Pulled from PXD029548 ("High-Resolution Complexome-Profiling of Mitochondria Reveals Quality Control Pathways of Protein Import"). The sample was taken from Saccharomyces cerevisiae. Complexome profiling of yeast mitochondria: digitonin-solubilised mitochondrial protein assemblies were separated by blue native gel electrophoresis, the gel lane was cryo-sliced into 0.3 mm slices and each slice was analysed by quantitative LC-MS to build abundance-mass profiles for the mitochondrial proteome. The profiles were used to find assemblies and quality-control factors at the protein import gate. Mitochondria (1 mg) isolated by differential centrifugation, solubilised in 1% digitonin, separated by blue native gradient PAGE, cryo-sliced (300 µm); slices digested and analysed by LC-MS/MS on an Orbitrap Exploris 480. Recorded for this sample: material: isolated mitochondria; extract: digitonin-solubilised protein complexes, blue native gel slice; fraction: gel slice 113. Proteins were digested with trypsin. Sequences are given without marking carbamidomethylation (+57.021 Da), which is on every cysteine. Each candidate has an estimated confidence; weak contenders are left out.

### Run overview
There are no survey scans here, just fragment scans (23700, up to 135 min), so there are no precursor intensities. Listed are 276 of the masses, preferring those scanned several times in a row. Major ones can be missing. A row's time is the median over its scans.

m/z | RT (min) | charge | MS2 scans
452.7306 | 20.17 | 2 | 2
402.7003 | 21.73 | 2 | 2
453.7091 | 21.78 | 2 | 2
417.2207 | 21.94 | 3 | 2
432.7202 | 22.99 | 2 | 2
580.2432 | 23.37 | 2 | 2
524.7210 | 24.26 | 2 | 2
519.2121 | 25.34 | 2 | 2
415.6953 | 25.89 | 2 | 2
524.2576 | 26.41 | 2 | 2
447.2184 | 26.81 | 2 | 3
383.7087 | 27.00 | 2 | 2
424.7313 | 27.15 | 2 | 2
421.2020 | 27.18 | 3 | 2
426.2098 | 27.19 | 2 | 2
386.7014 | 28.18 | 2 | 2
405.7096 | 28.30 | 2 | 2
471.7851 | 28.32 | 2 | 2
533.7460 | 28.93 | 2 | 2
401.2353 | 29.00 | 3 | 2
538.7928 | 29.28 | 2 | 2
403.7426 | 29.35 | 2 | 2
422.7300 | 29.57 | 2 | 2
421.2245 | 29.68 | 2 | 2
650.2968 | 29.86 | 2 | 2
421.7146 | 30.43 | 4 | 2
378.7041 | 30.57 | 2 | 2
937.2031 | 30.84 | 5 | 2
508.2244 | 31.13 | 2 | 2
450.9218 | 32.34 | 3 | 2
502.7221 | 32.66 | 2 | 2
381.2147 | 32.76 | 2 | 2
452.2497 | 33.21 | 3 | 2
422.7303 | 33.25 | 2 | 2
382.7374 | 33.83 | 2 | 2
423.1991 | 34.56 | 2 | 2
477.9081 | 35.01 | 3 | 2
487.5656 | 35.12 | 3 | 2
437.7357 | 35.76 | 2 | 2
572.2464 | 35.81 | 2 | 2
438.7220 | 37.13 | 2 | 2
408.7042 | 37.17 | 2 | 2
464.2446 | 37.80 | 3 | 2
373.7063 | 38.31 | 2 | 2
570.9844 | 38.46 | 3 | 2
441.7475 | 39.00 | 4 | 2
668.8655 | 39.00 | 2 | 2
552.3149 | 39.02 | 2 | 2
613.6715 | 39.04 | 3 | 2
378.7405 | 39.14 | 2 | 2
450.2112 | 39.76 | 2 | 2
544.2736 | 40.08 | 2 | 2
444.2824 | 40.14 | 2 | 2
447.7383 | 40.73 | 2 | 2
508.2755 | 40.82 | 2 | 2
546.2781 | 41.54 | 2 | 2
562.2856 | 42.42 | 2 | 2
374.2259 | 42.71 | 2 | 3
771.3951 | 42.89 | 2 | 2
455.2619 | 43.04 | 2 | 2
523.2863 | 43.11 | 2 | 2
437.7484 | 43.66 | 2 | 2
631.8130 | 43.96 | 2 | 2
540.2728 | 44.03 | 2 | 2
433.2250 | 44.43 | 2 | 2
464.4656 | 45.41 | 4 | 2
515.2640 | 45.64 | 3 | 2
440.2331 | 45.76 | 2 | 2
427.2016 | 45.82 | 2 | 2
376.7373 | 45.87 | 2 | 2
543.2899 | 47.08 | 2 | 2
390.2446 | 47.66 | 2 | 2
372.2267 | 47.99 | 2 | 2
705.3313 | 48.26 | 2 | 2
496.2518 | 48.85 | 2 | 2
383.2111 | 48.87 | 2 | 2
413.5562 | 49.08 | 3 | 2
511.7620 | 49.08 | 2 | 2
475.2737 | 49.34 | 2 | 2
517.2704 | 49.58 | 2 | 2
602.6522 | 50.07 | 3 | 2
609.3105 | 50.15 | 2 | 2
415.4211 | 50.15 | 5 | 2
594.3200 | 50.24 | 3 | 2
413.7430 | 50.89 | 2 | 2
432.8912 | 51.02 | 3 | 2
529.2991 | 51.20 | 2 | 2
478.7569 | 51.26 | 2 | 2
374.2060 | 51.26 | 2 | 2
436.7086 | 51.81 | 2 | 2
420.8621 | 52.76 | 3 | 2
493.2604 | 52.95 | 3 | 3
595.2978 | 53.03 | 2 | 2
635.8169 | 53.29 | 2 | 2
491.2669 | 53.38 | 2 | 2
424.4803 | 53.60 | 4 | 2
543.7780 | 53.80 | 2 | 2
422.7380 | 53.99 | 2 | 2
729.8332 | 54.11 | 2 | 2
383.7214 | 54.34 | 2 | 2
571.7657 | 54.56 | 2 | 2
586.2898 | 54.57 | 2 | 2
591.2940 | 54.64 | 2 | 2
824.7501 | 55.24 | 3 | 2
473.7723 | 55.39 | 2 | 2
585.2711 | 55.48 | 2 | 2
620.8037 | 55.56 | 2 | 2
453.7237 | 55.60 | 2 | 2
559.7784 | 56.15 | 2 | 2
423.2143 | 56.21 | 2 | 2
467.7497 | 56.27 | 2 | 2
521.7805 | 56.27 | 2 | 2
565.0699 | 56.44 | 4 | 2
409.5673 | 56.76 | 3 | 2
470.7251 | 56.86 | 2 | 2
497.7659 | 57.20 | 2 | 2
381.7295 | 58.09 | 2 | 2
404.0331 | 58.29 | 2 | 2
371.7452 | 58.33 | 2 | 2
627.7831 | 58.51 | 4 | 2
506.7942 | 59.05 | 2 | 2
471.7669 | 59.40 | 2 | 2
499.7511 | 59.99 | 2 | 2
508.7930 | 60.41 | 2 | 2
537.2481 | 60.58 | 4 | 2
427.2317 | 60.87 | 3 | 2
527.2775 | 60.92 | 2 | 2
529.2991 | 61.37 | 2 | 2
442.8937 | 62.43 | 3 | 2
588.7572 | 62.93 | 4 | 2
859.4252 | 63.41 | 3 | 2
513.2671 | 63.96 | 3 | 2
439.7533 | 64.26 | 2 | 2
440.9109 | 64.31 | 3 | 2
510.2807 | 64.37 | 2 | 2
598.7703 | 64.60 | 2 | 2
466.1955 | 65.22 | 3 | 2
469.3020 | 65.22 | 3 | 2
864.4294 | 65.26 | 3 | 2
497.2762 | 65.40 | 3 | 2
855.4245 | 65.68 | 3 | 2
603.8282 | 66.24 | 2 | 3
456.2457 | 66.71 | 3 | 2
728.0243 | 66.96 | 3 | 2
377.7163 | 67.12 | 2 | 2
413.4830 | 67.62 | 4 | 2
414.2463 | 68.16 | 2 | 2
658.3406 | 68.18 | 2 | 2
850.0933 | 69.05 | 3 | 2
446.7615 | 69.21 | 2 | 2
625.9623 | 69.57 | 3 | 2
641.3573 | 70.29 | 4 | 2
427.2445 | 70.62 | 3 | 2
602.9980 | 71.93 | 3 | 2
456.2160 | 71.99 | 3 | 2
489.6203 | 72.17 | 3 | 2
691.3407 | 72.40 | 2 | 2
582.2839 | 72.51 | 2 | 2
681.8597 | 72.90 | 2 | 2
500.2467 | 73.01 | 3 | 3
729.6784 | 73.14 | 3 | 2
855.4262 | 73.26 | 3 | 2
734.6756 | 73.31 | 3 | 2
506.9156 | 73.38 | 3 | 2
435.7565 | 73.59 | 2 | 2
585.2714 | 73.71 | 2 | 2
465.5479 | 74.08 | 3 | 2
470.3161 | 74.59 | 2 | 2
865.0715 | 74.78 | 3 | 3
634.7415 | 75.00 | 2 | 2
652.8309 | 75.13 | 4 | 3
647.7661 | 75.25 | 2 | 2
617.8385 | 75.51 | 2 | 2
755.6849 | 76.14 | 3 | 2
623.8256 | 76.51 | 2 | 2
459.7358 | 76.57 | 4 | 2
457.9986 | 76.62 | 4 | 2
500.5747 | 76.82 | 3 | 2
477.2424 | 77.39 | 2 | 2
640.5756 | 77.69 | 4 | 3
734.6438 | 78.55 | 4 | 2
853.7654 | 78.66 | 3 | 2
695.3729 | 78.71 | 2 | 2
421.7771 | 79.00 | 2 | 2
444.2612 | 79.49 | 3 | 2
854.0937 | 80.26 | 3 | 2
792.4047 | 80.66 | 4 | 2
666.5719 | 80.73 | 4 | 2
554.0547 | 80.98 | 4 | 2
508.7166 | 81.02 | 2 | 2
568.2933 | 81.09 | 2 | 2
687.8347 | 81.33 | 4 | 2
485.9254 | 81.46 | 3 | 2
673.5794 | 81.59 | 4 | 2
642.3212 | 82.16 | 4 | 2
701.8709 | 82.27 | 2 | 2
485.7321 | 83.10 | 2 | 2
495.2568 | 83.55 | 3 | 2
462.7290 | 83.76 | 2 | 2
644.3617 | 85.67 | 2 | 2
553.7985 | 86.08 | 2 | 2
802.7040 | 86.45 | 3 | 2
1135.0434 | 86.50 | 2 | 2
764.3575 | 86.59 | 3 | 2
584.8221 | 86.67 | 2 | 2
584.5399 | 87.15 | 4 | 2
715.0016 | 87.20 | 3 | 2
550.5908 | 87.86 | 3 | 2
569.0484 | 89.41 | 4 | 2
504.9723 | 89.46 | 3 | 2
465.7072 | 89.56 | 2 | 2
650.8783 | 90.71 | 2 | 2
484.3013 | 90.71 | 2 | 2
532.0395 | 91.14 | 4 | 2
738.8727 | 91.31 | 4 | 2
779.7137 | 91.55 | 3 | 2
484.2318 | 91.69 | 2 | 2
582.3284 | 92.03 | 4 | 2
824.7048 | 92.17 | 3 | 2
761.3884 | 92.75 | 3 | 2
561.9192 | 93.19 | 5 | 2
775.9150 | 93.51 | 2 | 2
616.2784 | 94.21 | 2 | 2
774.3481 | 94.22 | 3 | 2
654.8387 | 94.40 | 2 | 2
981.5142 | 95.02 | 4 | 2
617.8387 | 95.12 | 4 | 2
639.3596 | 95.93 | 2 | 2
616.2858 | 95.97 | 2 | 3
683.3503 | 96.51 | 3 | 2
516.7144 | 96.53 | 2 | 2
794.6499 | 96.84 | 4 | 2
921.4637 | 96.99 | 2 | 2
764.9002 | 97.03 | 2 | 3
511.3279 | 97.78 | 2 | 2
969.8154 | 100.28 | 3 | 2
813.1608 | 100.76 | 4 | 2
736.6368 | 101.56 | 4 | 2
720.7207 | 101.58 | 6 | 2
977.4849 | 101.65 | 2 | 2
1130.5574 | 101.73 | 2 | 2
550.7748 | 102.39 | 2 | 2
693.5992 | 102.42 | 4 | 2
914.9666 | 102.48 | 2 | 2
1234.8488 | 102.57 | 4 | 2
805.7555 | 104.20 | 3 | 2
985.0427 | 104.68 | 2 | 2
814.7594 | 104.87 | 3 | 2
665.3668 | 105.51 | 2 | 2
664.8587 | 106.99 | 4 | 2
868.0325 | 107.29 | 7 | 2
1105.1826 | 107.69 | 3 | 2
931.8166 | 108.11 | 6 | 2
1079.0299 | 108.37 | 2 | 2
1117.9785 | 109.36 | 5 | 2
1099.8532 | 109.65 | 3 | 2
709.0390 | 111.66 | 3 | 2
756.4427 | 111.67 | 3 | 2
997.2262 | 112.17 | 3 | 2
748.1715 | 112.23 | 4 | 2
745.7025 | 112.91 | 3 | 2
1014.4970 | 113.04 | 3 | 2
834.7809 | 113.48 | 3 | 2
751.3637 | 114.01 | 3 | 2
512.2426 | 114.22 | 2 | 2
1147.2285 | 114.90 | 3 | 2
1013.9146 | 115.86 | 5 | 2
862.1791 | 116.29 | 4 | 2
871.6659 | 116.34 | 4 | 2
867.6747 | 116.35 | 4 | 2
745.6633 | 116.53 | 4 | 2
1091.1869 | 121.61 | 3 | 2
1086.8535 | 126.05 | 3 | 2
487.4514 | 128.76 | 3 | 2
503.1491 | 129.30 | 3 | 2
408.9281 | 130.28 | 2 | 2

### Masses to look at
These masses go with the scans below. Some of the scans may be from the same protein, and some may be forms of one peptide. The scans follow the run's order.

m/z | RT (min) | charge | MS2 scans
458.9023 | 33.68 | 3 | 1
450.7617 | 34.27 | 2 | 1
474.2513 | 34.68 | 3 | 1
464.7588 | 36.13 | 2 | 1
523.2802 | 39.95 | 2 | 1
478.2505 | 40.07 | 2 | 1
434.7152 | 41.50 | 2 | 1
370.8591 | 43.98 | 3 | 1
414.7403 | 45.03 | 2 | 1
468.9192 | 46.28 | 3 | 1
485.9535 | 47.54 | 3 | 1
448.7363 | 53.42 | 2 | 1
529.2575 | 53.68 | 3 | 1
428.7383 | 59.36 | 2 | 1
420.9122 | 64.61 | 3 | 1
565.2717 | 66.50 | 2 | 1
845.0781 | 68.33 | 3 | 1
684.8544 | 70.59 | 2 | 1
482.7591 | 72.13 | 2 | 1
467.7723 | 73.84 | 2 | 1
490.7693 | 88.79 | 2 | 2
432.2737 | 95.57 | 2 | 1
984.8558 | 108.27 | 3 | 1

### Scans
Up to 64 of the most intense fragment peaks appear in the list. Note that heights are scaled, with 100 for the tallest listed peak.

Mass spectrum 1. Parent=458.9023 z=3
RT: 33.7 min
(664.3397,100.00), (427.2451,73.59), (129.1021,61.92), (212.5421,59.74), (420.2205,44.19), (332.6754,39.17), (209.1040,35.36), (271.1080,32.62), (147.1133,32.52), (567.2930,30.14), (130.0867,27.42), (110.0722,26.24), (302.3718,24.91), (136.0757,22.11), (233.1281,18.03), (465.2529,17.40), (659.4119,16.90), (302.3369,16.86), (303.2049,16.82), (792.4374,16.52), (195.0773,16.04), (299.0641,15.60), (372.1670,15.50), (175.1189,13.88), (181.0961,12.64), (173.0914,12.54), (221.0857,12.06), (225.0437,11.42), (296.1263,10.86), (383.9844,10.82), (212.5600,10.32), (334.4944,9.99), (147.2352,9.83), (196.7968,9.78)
Ion assignments: y6 at 664.3397, y4 at 420.2205, y6 2+ at 332.6754, y5 at 567.2930, imm(H) at 110.0722, imm(Y) at 136.0757, y8 2+ at 465.2529, y7 at 792.4374, b2-NH3 at 195.0773, int YAH at 372.1670, y1 at 175.1189
Putative peptide: NPYAHKPFGSTR, high, 99%
Source protein: ATP-dependent RNA helicase SUV3, mitochondrial (SUV3, P32580)

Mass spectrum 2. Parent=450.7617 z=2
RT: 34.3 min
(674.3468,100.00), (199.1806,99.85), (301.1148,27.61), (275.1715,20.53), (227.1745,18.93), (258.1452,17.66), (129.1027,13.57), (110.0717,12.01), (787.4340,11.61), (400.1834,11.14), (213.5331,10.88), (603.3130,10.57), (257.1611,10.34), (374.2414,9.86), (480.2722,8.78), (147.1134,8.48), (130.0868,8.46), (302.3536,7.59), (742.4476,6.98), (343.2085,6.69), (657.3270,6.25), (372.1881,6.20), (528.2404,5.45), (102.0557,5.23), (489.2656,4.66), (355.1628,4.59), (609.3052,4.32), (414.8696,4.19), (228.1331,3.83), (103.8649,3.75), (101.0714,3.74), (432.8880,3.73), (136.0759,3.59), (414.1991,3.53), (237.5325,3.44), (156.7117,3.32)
Ion assignments: y6 at 674.3468, a2 at 199.1806, int AND at 301.1148, y2 at 275.1715, b2 at 227.1745, y2-NH3 at 258.1452, y1-H2O at 129.1027, y7 at 787.4340, int ANDV at 400.1834, y5 at 603.3130, y2-H2O at 257.1611, y3 at 374.2414, y1 at 147.1134, y1-NH3 at 130.0868, y6-NH3 at 657.3270, y4 at 489.2656, int VQ at 228.1331, imm(Q) at 101.0714, int IAND at 414.1991
Putative peptide: LIANDVQK, high, 99%
Source protein: MIOREX complex component 1 (MRX1, P40050)

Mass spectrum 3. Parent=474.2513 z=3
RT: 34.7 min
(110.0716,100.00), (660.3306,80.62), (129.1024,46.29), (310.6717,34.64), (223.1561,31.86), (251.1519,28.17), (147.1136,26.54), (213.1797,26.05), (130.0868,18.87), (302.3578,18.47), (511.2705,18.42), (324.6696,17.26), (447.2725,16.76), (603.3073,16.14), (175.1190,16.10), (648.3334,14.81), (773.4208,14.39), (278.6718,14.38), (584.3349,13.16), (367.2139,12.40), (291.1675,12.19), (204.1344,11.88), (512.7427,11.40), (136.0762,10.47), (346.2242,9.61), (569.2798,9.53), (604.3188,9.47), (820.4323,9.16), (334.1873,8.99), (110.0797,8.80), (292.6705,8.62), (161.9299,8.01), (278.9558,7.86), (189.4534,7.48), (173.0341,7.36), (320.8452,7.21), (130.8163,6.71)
Ion assignments: imm(H) at 110.0716, y7 at 660.3306, y1-H2O at 129.1024, a2 at 223.1561, b2 at 251.1519, y1 at 147.1136, y1-NH3 at 130.0868, b4 at 511.2705, b5 2+ at 324.6696, b4-CH4SO at 447.2725, y6 at 603.3073, b5 at 648.3334, y8 at 773.4208, b5-CH4SO at 584.3349, y3 at 291.1675, y2 at 204.1344, b3-H2O at 346.2242
Putative peptide: HIIM(ox)HIGPTNSGK, high, 99%
Source protein: ATP-dependent RNA helicase SUV3, mitochondrial (SUV3, P32580)

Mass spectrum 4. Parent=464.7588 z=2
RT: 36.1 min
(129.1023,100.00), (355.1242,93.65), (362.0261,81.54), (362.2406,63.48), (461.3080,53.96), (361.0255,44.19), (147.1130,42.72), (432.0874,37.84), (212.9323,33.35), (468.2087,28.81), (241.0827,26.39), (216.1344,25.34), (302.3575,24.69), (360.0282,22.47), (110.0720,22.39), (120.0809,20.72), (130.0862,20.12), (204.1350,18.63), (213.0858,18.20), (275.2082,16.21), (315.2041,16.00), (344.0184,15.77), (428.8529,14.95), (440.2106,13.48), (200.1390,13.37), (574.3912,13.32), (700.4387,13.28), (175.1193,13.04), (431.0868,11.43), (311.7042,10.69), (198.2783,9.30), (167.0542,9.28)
Ion assignments: y1-H2O at 129.1023, b3 at 355.1242, y3 at 362.2406, y4 at 461.3080, y1 at 147.1130, b4 at 468.2087, b2 at 241.0827, y1-NH3 at 130.0862, a2 at 213.0858, y2 at 275.2082, int VSK at 315.2041, a4 at 440.2106, y5 at 574.3912
Putative peptide: (pyro)-QENLVSKK, high, 99%
Source protein: MIOREX complex component 1 (MRX1, P40050)

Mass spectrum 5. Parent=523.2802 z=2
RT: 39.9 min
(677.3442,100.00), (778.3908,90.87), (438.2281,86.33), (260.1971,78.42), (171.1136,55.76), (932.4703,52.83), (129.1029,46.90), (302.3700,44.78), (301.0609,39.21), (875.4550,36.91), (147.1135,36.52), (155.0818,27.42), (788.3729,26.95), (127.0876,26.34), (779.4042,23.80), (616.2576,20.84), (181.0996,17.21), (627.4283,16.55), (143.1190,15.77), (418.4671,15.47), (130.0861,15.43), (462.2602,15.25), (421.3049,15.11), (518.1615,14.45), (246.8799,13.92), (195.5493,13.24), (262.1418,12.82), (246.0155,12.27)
Ion assignments: y6 at 677.3442, y7 at 778.3908, y8 2+ at 438.2281, y2 at 260.1971, b2 at 171.1136, y9 at 932.4703, y1-H2O at 129.1029, y8 at 875.4550, y1 at 147.1135, int GP at 155.0818, int GP-CO at 127.0876, int PTSQSD at 616.2576, a2 at 143.1190, y1-NH3 at 130.0861, y4 at 462.2602
Putative peptide: LGPTSQSDLK, high, 99%
Source protein: MIOREX complex component 1 (MRX1, P40050)

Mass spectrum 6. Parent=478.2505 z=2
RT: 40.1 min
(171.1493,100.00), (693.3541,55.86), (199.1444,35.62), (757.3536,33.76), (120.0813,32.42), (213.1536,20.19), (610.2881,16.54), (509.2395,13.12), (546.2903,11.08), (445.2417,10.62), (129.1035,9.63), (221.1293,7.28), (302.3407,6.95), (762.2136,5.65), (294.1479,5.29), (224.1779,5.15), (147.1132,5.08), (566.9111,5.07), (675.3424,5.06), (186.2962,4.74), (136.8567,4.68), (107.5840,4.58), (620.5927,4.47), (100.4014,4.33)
Ion assignments: a2 at 171.1493, y6-CH4SO at 693.3541, b2 at 199.1444, y6 at 757.3536, imm(F) at 120.0813, y5 at 610.2881, y4 at 509.2395, y5-CH4SO at 546.2903, y4-CH4SO at 445.2417, y1-H2O at 129.1035, y2 at 294.1479, y1 at 147.1132
Putative peptide: VVFTTNM(ox)K, high, 99%
Source protein: ATP-dependent RNA helicase SUV3, mitochondrial (SUV3, P32580)

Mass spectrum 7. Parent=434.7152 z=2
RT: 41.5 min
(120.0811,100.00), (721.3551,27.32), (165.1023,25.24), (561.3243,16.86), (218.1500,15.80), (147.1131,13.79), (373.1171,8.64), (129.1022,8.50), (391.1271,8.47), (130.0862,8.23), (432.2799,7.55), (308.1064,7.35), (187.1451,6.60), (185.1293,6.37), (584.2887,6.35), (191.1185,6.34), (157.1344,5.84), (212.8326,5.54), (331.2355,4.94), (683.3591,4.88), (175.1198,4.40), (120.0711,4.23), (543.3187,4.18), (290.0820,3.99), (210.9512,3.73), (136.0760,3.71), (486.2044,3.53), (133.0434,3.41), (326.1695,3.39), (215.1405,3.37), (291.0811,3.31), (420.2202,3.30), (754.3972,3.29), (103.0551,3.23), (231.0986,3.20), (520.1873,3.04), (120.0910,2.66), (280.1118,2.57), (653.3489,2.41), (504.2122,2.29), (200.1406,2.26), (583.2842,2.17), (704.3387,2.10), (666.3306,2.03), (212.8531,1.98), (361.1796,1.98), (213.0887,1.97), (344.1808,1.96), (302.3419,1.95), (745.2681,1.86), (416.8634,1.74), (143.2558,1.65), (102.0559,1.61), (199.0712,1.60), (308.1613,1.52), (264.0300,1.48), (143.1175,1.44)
Ion assignments: imm(F) at 120.0811, y6 at 721.3551, y5 at 561.3243, y2 at 218.1500, y1 at 147.1131, int CET-H2O at 373.1171, y1-H2O at 129.1022, int CET at 391.1271, y1-NH3 at 130.0862, y4 at 432.2799, b2 at 308.1064, int TI-CO at 187.1451, int IA at 185.1293, int IA-CO at 157.1344, y3 at 331.2355, y5-H2O at 543.3187, int CE at 290.0820, imm(C(cam)) at 133.0434, int ETI-H2O at 326.1695, int TI at 215.1405, int ET at 231.0986, b4-H2O at 520.1873, a2 at 280.1118, int CETI at 504.2122, y2-H2O at 200.1406, y6 2+ at 361.1796, int ET-H2O at 213.0887, int ETI at 344.1808, imm(E) at 102.0559
Putative peptide: FCETIAK, high, 99%
Source protein: ATP-dependent RNA helicase SUV3, mitochondrial (SUV3, P32580)

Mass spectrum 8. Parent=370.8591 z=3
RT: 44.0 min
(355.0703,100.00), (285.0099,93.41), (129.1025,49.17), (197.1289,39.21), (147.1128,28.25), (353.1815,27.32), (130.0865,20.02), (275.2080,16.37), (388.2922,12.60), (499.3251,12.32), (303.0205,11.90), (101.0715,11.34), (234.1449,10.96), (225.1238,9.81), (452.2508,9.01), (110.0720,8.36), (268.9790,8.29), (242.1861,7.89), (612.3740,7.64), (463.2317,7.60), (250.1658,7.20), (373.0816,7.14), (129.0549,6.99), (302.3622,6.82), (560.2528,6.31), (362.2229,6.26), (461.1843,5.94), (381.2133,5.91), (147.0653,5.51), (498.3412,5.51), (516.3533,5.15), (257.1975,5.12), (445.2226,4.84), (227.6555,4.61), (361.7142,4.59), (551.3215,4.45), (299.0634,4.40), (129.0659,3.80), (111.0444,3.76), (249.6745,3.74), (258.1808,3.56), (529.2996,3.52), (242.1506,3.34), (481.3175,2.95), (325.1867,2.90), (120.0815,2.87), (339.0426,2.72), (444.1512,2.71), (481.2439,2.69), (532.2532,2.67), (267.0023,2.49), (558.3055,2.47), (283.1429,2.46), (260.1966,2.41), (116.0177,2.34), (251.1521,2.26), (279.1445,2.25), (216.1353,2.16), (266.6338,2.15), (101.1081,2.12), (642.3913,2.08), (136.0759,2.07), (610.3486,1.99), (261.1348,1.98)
Ion assignments: y1-H2O at 129.1025, y1 at 147.1128, y1-NH3 at 130.0865, y2 at 234.1449, y4 at 452.2508, y8 2+ at 463.2317, b5 at 560.2528, b4 at 461.1843, y3 at 381.2133, y5 at 551.3215, imm(F) at 120.0815, b4-NH3 at 444.1512, a5 at 532.2532, b3-H2O at 283.1429, y2-H2O at 216.1353, a1 at 101.1081
Putative peptide: KGDCVVAFSK, high, 99%
Source protein: ATP-dependent RNA helicase SUV3, mitochondrial (SUV3, P32580)

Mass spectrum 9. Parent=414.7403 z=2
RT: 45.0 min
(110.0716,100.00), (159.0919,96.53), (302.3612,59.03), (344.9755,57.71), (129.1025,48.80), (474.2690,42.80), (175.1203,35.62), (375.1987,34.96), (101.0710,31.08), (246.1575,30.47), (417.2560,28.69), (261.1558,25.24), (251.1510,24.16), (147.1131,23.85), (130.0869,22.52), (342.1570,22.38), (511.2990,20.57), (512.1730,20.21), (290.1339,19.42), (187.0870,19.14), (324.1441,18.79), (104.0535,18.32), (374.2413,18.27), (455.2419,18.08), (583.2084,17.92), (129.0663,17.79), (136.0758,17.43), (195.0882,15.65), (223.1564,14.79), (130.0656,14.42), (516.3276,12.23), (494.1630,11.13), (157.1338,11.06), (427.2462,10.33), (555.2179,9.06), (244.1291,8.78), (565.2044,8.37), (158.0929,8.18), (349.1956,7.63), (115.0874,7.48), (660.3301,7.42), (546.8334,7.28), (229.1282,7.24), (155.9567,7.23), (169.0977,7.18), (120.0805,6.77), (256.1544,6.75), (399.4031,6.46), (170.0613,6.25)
Ion assignments: imm(H) at 110.0716, y1-H2O at 129.1025, y2 at 261.1558, y1 at 147.1131, y1-NH3 at 130.0869, b3 at 342.1570, b3-H2O at 324.1441, y3 at 374.2413, b4 at 455.2419, b2 at 195.0882, a4 at 427.2462, y2-NH3 at 244.1291, imm(F) at 120.0805
Putative peptide: HGFILNK, high, 98%
Source protein: MIOREX complex component 1 (MRX1, P40050)

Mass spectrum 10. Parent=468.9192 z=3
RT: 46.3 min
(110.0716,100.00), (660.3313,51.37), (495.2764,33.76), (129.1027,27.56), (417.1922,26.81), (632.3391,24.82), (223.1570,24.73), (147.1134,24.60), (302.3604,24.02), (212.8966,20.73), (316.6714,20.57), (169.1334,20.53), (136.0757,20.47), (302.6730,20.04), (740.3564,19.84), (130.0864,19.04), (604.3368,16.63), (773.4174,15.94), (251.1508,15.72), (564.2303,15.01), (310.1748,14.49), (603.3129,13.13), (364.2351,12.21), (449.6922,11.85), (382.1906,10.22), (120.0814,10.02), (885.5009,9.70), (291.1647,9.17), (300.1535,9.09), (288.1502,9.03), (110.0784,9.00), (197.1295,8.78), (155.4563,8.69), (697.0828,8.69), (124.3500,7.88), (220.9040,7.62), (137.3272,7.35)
Against scan 3, the neutral mass is about 16.00 Da lighter. The peaks in common include scan 3's b2, y1, y3, y6, y7 and y8. Moved by the same mass, divided by the ion's charge: that scan's b4 to 495.2764, b5 to 632.3391, b5 2+ to 316.6714.
Ion assignments: imm(H) at 110.0716, y7 at 660.3313, b4 at 495.2764, y1-H2O at 129.1027, b5 at 632.3391, a2 at 223.1570, y1 at 147.1134, b5 2+ at 316.6714, y1-NH3 at 130.0864, a5 at 604.3368, y8 at 773.4174, b2 at 251.1508, y6 at 603.3129, b3 at 364.2351, int IMH at 382.1906, y3 at 291.1647
Putative peptide: HIIMHIGPTNSGK, high, 99%
Source protein: ATP-dependent RNA helicase SUV3, mitochondrial (SUV3, P32580)

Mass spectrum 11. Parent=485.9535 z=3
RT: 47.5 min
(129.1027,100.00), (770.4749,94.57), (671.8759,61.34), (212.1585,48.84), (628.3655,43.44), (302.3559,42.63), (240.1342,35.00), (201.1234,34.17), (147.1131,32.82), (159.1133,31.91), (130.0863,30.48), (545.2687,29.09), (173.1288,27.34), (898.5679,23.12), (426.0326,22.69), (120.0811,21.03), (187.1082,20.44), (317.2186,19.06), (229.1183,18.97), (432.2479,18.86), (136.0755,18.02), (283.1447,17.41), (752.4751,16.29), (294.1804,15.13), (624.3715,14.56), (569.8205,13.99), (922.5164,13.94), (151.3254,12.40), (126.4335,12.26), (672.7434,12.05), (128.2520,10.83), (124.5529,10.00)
Ion assignments: y1-H2O at 129.1027, y7 at 770.4749, y12 2+ at 671.8759, y11 2+ at 628.3655, b2 at 201.1234, y1 at 147.1131, y3 2+ at 159.1133, y1-NH3 at 130.0863, a2 at 173.1288, y8 at 898.5679, int SV at 187.1082, y3 at 317.2186, int VE at 229.1183, y4 at 432.2479, y7-H2O at 752.4751, int PIKDGI at 624.3715, y10-H2O 2+ at 569.8205
Putative peptide: LSVEEKPIKDGIK, high, 99%
Source protein: ATP-dependent RNA helicase SUV3, mitochondrial (SUV3, P32580)

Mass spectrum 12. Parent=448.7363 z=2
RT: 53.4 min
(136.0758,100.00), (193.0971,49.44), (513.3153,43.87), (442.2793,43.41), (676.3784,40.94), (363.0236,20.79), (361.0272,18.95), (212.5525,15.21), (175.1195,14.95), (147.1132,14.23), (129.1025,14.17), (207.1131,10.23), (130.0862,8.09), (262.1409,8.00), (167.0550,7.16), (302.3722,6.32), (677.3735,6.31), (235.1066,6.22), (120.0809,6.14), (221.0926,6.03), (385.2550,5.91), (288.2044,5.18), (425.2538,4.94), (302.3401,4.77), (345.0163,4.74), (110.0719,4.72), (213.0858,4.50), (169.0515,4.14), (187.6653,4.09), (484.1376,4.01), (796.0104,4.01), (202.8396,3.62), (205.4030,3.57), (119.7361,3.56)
Ion assignments: imm(Y) at 136.0758, a2 at 193.0971, y5 at 513.3153, y4 at 442.2793, y6 at 676.3784, y1 at 175.1195, int YA-CO at 207.1131, int YA at 235.1066, b2 at 221.0926, y3 at 385.2550, y2 at 288.2044, y4-NH3 at 425.2538
Putative peptide: GYYAGPLR, high, 99%
Source protein: ATP-dependent RNA helicase SUV3, mitochondrial (SUV3, P32580)

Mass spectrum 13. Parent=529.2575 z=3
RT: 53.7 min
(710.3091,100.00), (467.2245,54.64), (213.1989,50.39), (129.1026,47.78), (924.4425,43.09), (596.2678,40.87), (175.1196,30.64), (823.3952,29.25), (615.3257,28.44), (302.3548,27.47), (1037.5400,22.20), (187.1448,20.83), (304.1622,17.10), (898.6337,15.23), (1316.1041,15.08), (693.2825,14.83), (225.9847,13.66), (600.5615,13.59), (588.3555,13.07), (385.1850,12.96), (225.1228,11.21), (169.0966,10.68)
Ion assignments: y5 at 710.3091, y3 at 467.2245, y7 at 924.4425, y4 at 596.2678, y1 at 175.1196, y6 at 823.3952, y2 at 304.1622, y5-NH3 at 693.2825
Putative peptide: M(ox)TGDKLTINEYER, high, 99%
Source protein: ATP-dependent RNA helicase SUV3, mitochondrial (SUV3, P32580)

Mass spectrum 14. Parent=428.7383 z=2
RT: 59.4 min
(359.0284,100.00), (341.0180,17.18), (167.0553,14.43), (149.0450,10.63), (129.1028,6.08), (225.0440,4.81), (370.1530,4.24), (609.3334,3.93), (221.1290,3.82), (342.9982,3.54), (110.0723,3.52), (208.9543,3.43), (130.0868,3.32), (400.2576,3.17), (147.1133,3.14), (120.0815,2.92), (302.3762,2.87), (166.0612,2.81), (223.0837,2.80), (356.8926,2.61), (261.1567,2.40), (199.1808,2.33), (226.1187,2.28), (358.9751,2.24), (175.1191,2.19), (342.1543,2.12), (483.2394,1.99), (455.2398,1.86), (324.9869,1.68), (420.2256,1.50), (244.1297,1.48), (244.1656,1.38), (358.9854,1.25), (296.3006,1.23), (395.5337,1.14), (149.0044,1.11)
Ion assignments: y1-H2O at 129.1028, b3 at 370.1530, imm(H) at 110.0723, y1-NH3 at 130.0868, y1 at 147.1133, imm(F) at 120.0815, b1 at 166.0612, b2 at 223.0837, y2 at 261.1567, a3 at 342.1543, b4 at 483.2394, a4 at 455.2398, prec-NH3 2+ at 420.2256, y2-NH3 at 244.1297, y4 2+ at 244.1656
Putative peptide: (fo)-HGFILNK, low, 40%
Source protein: MIOREX complex component 1 (MRX1, P40050), if the peptide is right

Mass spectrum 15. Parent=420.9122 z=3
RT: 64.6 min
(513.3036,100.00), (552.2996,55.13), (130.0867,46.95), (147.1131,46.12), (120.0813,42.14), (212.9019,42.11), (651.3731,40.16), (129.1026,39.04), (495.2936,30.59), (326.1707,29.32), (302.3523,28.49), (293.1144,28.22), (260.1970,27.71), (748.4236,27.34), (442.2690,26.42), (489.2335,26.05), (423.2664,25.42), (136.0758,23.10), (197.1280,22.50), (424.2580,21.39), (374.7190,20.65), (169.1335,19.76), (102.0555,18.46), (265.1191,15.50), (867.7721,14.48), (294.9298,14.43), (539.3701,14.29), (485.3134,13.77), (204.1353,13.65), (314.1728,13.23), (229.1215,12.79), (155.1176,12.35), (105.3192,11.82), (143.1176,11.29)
Ion assignments: b5 at 513.3036, y4 at 552.2996, y1-NH3 at 130.0867, y1 at 147.1131, y5 at 651.3731, y1-H2O at 129.1026, b5-H2O at 495.2936, int PVE at 326.1707, int EY at 293.1144, y2 at 260.1970, y6 at 748.4236, b4 at 442.2690, int PVEY at 489.2335, y3 at 423.2664, imm(Y) at 136.0758, int PV at 197.1280, b4-H2O at 424.2580, y6 2+ at 374.7190, int PV-CO at 169.1335, imm(E) at 102.0555, int EY-CO at 265.1191, int AIE at 314.1728
Putative peptide: KAIEAPVEYLK, high, 99%
Source protein: ATP-dependent RNA helicase SUV3, mitochondrial (SUV3, P32580)

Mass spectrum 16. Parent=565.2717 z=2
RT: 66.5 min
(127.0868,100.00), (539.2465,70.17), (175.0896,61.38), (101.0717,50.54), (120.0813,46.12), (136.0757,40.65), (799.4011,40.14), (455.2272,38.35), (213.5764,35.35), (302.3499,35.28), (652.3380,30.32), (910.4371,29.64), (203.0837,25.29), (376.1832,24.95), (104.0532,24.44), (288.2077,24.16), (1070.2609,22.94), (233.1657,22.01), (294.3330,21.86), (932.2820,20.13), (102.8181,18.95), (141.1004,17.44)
Ion assignments: y4 at 539.2465, a2 at 175.0896, imm(Q) at 101.0717, imm(F) at 120.0813, imm(Y) at 136.0757, y6 at 799.4011, y7-H2O 2+ at 455.2272, y5 at 652.3380, y7-NH3 at 910.4371, b2 at 203.0837, y3 at 376.1832, imm(M) at 104.0532
Putative peptide: AMQFIYNDK, high, 99%
Source protein: ATP-dependent RNA helicase SUV3, mitochondrial (SUV3, P32580)

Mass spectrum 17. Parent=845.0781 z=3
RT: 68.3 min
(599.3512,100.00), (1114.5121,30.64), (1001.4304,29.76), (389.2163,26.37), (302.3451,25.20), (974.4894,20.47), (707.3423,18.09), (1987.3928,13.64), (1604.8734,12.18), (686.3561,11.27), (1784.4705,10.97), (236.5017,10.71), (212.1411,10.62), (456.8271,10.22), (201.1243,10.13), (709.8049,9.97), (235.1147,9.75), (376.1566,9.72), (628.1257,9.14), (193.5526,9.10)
Ion assignments: y5 at 599.3512, b11 at 1114.5121, b10 at 1001.4304, y3 at 389.2163, y8 at 974.4894, a2 at 201.1243, int VEM(ox) at 376.1566
Putative peptide: DLDDRGNSAGLTSGTVEM(ox)VPINQK, low, 60%
Source protein: ATP-dependent RNA helicase SUV3, mitochondrial (SUV3, P32580), if the peptide is right

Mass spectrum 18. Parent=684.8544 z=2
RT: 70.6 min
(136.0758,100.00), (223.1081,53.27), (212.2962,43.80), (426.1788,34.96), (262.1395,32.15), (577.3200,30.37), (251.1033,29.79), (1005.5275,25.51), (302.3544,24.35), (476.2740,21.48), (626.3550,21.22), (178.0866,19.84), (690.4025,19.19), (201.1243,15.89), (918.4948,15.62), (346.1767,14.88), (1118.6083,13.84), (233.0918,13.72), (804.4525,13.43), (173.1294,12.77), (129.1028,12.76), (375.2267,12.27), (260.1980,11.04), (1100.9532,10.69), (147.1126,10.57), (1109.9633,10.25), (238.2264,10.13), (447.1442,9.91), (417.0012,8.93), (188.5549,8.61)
Ion assignments: imm(Y) at 136.0758, a2 at 223.1081, y2 at 262.1395, y5 at 577.3200, b2 at 251.1033, y9 at 1005.5275, y4 at 476.2740, y6 at 690.4025, int SL at 201.1243, y8 at 918.4948, b3-H2O at 346.1767, y10 at 1118.6083, b2-H2O at 233.0918, y7 at 804.4525, int SL-CO at 173.1294, y1-H2O at 129.1028, y3 at 375.2267, y1 at 147.1126
Putative peptide: YSLSNNITTLDK, high, 99%
Source protein: ATP-dependent RNA helicase SUV3, mitochondrial (SUV3, P32580)

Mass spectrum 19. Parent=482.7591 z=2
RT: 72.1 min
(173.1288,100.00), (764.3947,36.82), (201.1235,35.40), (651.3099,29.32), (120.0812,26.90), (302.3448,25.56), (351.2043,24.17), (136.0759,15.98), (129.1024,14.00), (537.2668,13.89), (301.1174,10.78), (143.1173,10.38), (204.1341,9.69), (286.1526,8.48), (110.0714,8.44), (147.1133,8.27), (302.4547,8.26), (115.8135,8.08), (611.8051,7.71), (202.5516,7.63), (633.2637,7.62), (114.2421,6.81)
Ion assignments: a2 at 173.1288, y7 at 764.3947, b2 at 201.1235, y6 at 651.3099, imm(F) at 120.0812, y3 at 351.2043, y1-H2O at 129.1024, y5 at 537.2668, y2 at 204.1341, y1 at 147.1133
Putative peptide: SLLNGEFGK, high, 99%
Source protein: MIOREX complex component 1 (MRX1, P40050)

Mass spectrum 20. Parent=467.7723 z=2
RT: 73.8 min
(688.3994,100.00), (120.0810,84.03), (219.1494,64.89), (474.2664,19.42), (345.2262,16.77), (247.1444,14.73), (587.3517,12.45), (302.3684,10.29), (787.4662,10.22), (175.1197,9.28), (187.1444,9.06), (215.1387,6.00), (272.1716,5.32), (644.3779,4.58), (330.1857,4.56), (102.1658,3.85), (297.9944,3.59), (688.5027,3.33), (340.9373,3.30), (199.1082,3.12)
Ion assignments: y6 at 688.3994, imm(F) at 120.0810, a2 at 219.1494, y4 at 474.2664, y3 at 345.2262, b2 at 247.1444, y5 at 587.3517, y7 at 787.4662, y1 at 175.1197, int TL-CO at 187.1444, int TL at 215.1387, b3-H2O at 330.1857
Putative peptide: FVTLEGIR, high, 99%
Source protein: MIOREX complex component 1 (MRX1, P40050)

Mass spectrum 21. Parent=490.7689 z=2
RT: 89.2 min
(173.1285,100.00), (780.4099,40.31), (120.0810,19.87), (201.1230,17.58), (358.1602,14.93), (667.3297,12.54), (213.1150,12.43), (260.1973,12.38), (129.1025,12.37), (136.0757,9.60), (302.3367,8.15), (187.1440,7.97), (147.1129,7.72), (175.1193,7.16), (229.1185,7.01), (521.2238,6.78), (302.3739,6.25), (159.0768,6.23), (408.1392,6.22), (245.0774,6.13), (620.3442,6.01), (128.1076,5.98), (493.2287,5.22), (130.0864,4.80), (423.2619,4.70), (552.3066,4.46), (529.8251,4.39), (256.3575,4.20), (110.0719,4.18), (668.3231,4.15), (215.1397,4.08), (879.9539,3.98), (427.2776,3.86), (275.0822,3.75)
Ion assignments: a2 at 173.1285, y6 at 780.4099, b2 at 201.1230, int LDE at 358.1602, y5 at 667.3297, y2 at 260.1973, y1-H2O at 129.1025, imm(Y) at 136.0757, y1 at 147.1129, int LD at 229.1185, int LDEY at 521.2238, int DEY at 408.1392, int DE at 245.0774, y1-NH3 at 130.0864, y3 at 423.2619, y4 at 552.3066
Putative peptide: SILDEYLK, high, 99%
Source protein: MIOREX complex component 1 (MRX1, P40050)

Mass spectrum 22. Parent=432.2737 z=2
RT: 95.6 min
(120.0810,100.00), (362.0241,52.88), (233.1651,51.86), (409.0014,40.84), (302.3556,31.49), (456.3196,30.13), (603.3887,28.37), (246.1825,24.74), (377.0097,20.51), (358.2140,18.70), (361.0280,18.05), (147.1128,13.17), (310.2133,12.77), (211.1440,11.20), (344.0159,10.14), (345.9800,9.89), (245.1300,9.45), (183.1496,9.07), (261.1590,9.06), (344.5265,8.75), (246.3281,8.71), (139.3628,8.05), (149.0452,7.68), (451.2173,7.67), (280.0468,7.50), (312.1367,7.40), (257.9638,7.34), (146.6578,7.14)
Ion assignments: imm(F) at 120.0810, a2 at 233.1651, y4 at 456.3196, y5 at 603.3887, y2 at 246.1825, int LFP at 358.2140, y1 at 147.1128, int PIV at 310.2133, int PI at 211.1440, int FP at 245.1300, int PI-CO at 183.1496, b2 at 261.1590
Putative peptide: FLFPIVK, fairly high, 85%
Source protein: MIOREX complex component 1 (MRX1, P40050)

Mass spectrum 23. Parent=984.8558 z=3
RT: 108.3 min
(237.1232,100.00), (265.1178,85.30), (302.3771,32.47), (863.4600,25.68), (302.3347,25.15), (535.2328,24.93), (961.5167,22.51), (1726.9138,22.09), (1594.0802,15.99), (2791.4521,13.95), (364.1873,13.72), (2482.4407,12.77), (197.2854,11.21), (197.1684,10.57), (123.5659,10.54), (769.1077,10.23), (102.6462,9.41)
Ion assignments: a2 at 237.1232, b2 at 265.1178, y4 at 535.2328, y8 at 961.5167, y16 at 1726.9138, b3 at 364.1873
Putative peptide: TYVPSVSEIIHPSSPGNLISLLINCNK, low, 60%
Source protein: ATP-dependent RNA helicase SUV3, mitochondrial (SUV3, P32580), if the peptide is right

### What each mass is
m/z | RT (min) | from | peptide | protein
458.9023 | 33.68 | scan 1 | NPYAHKPFGSTR | SUV3
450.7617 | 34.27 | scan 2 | LIANDVQK | MRX1
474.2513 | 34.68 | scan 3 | HIIM(ox)HIGPTNSGK | SUV3
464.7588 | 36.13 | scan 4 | (pyro)-QENLVSKK | MRX1
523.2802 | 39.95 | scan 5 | LGPTSQSDLK | MRX1
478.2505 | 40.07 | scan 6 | VVFTTNM(ox)K | SUV3
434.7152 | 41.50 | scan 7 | FCETIAK | SUV3
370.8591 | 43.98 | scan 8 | KGDCVVAFSK | SUV3
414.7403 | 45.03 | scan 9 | HGFILNK | MRX1
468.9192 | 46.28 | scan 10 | HIIMHIGPTNSGK | SUV3
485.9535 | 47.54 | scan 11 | LSVEEKPIKDGIK | SUV3
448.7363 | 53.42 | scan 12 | GYYAGPLR | SUV3
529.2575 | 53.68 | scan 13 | M(ox)TGDKLTINEYER | SUV3
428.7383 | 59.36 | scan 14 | (fo)-HGFILNK (only a guess) | MRX1, if the peptide is right
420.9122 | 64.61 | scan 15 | KAIEAPVEYLK | SUV3
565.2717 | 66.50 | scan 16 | AMQFIYNDK | SUV3
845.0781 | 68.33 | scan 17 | DLDDRGNSAGLTSGTVEM(ox)VPINQK (uncertain) | SUV3, if the peptide is right
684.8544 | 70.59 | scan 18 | YSLSNNITTLDK | SUV3
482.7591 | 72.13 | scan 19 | SLLNGEFGK | MRX1
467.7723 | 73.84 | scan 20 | FVTLEGIR | MRX1
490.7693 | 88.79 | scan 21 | SILDEYLK | MRX1
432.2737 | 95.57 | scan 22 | FLFPIVK | MRX1
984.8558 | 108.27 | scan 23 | TYVPSVSEIIHPSSPGNLISLLINCNK (uncertain) | SUV3, if the peptide is right

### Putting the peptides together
- Scans 1, 3, 6, 7, 8, 10, 11, 12, 13, 15, 16 and 18: 11 peptides of ATP-dependent RNA helicase SUV3, mitochondrial (SUV3, P32580). These scans cover residues 89-97, 171-182, 233-245, 259-266, 368-380, 384-396, 400-409, 471-478, 529-539, 629-635 and 714-725 of its 737 residues. Scans 17 and 23 may belong here too.
- Scans 2, 4, 5, 9, 19, 20, 21 and 22: 8 peptides of MIOREX complex component 1 (MRX1, P40050). These scans cover residues 78-84, 133-142, 169-176, 247-254, 547-553, 568-584 and 595-602 of its 688 residues. Scan 14 may belong here too.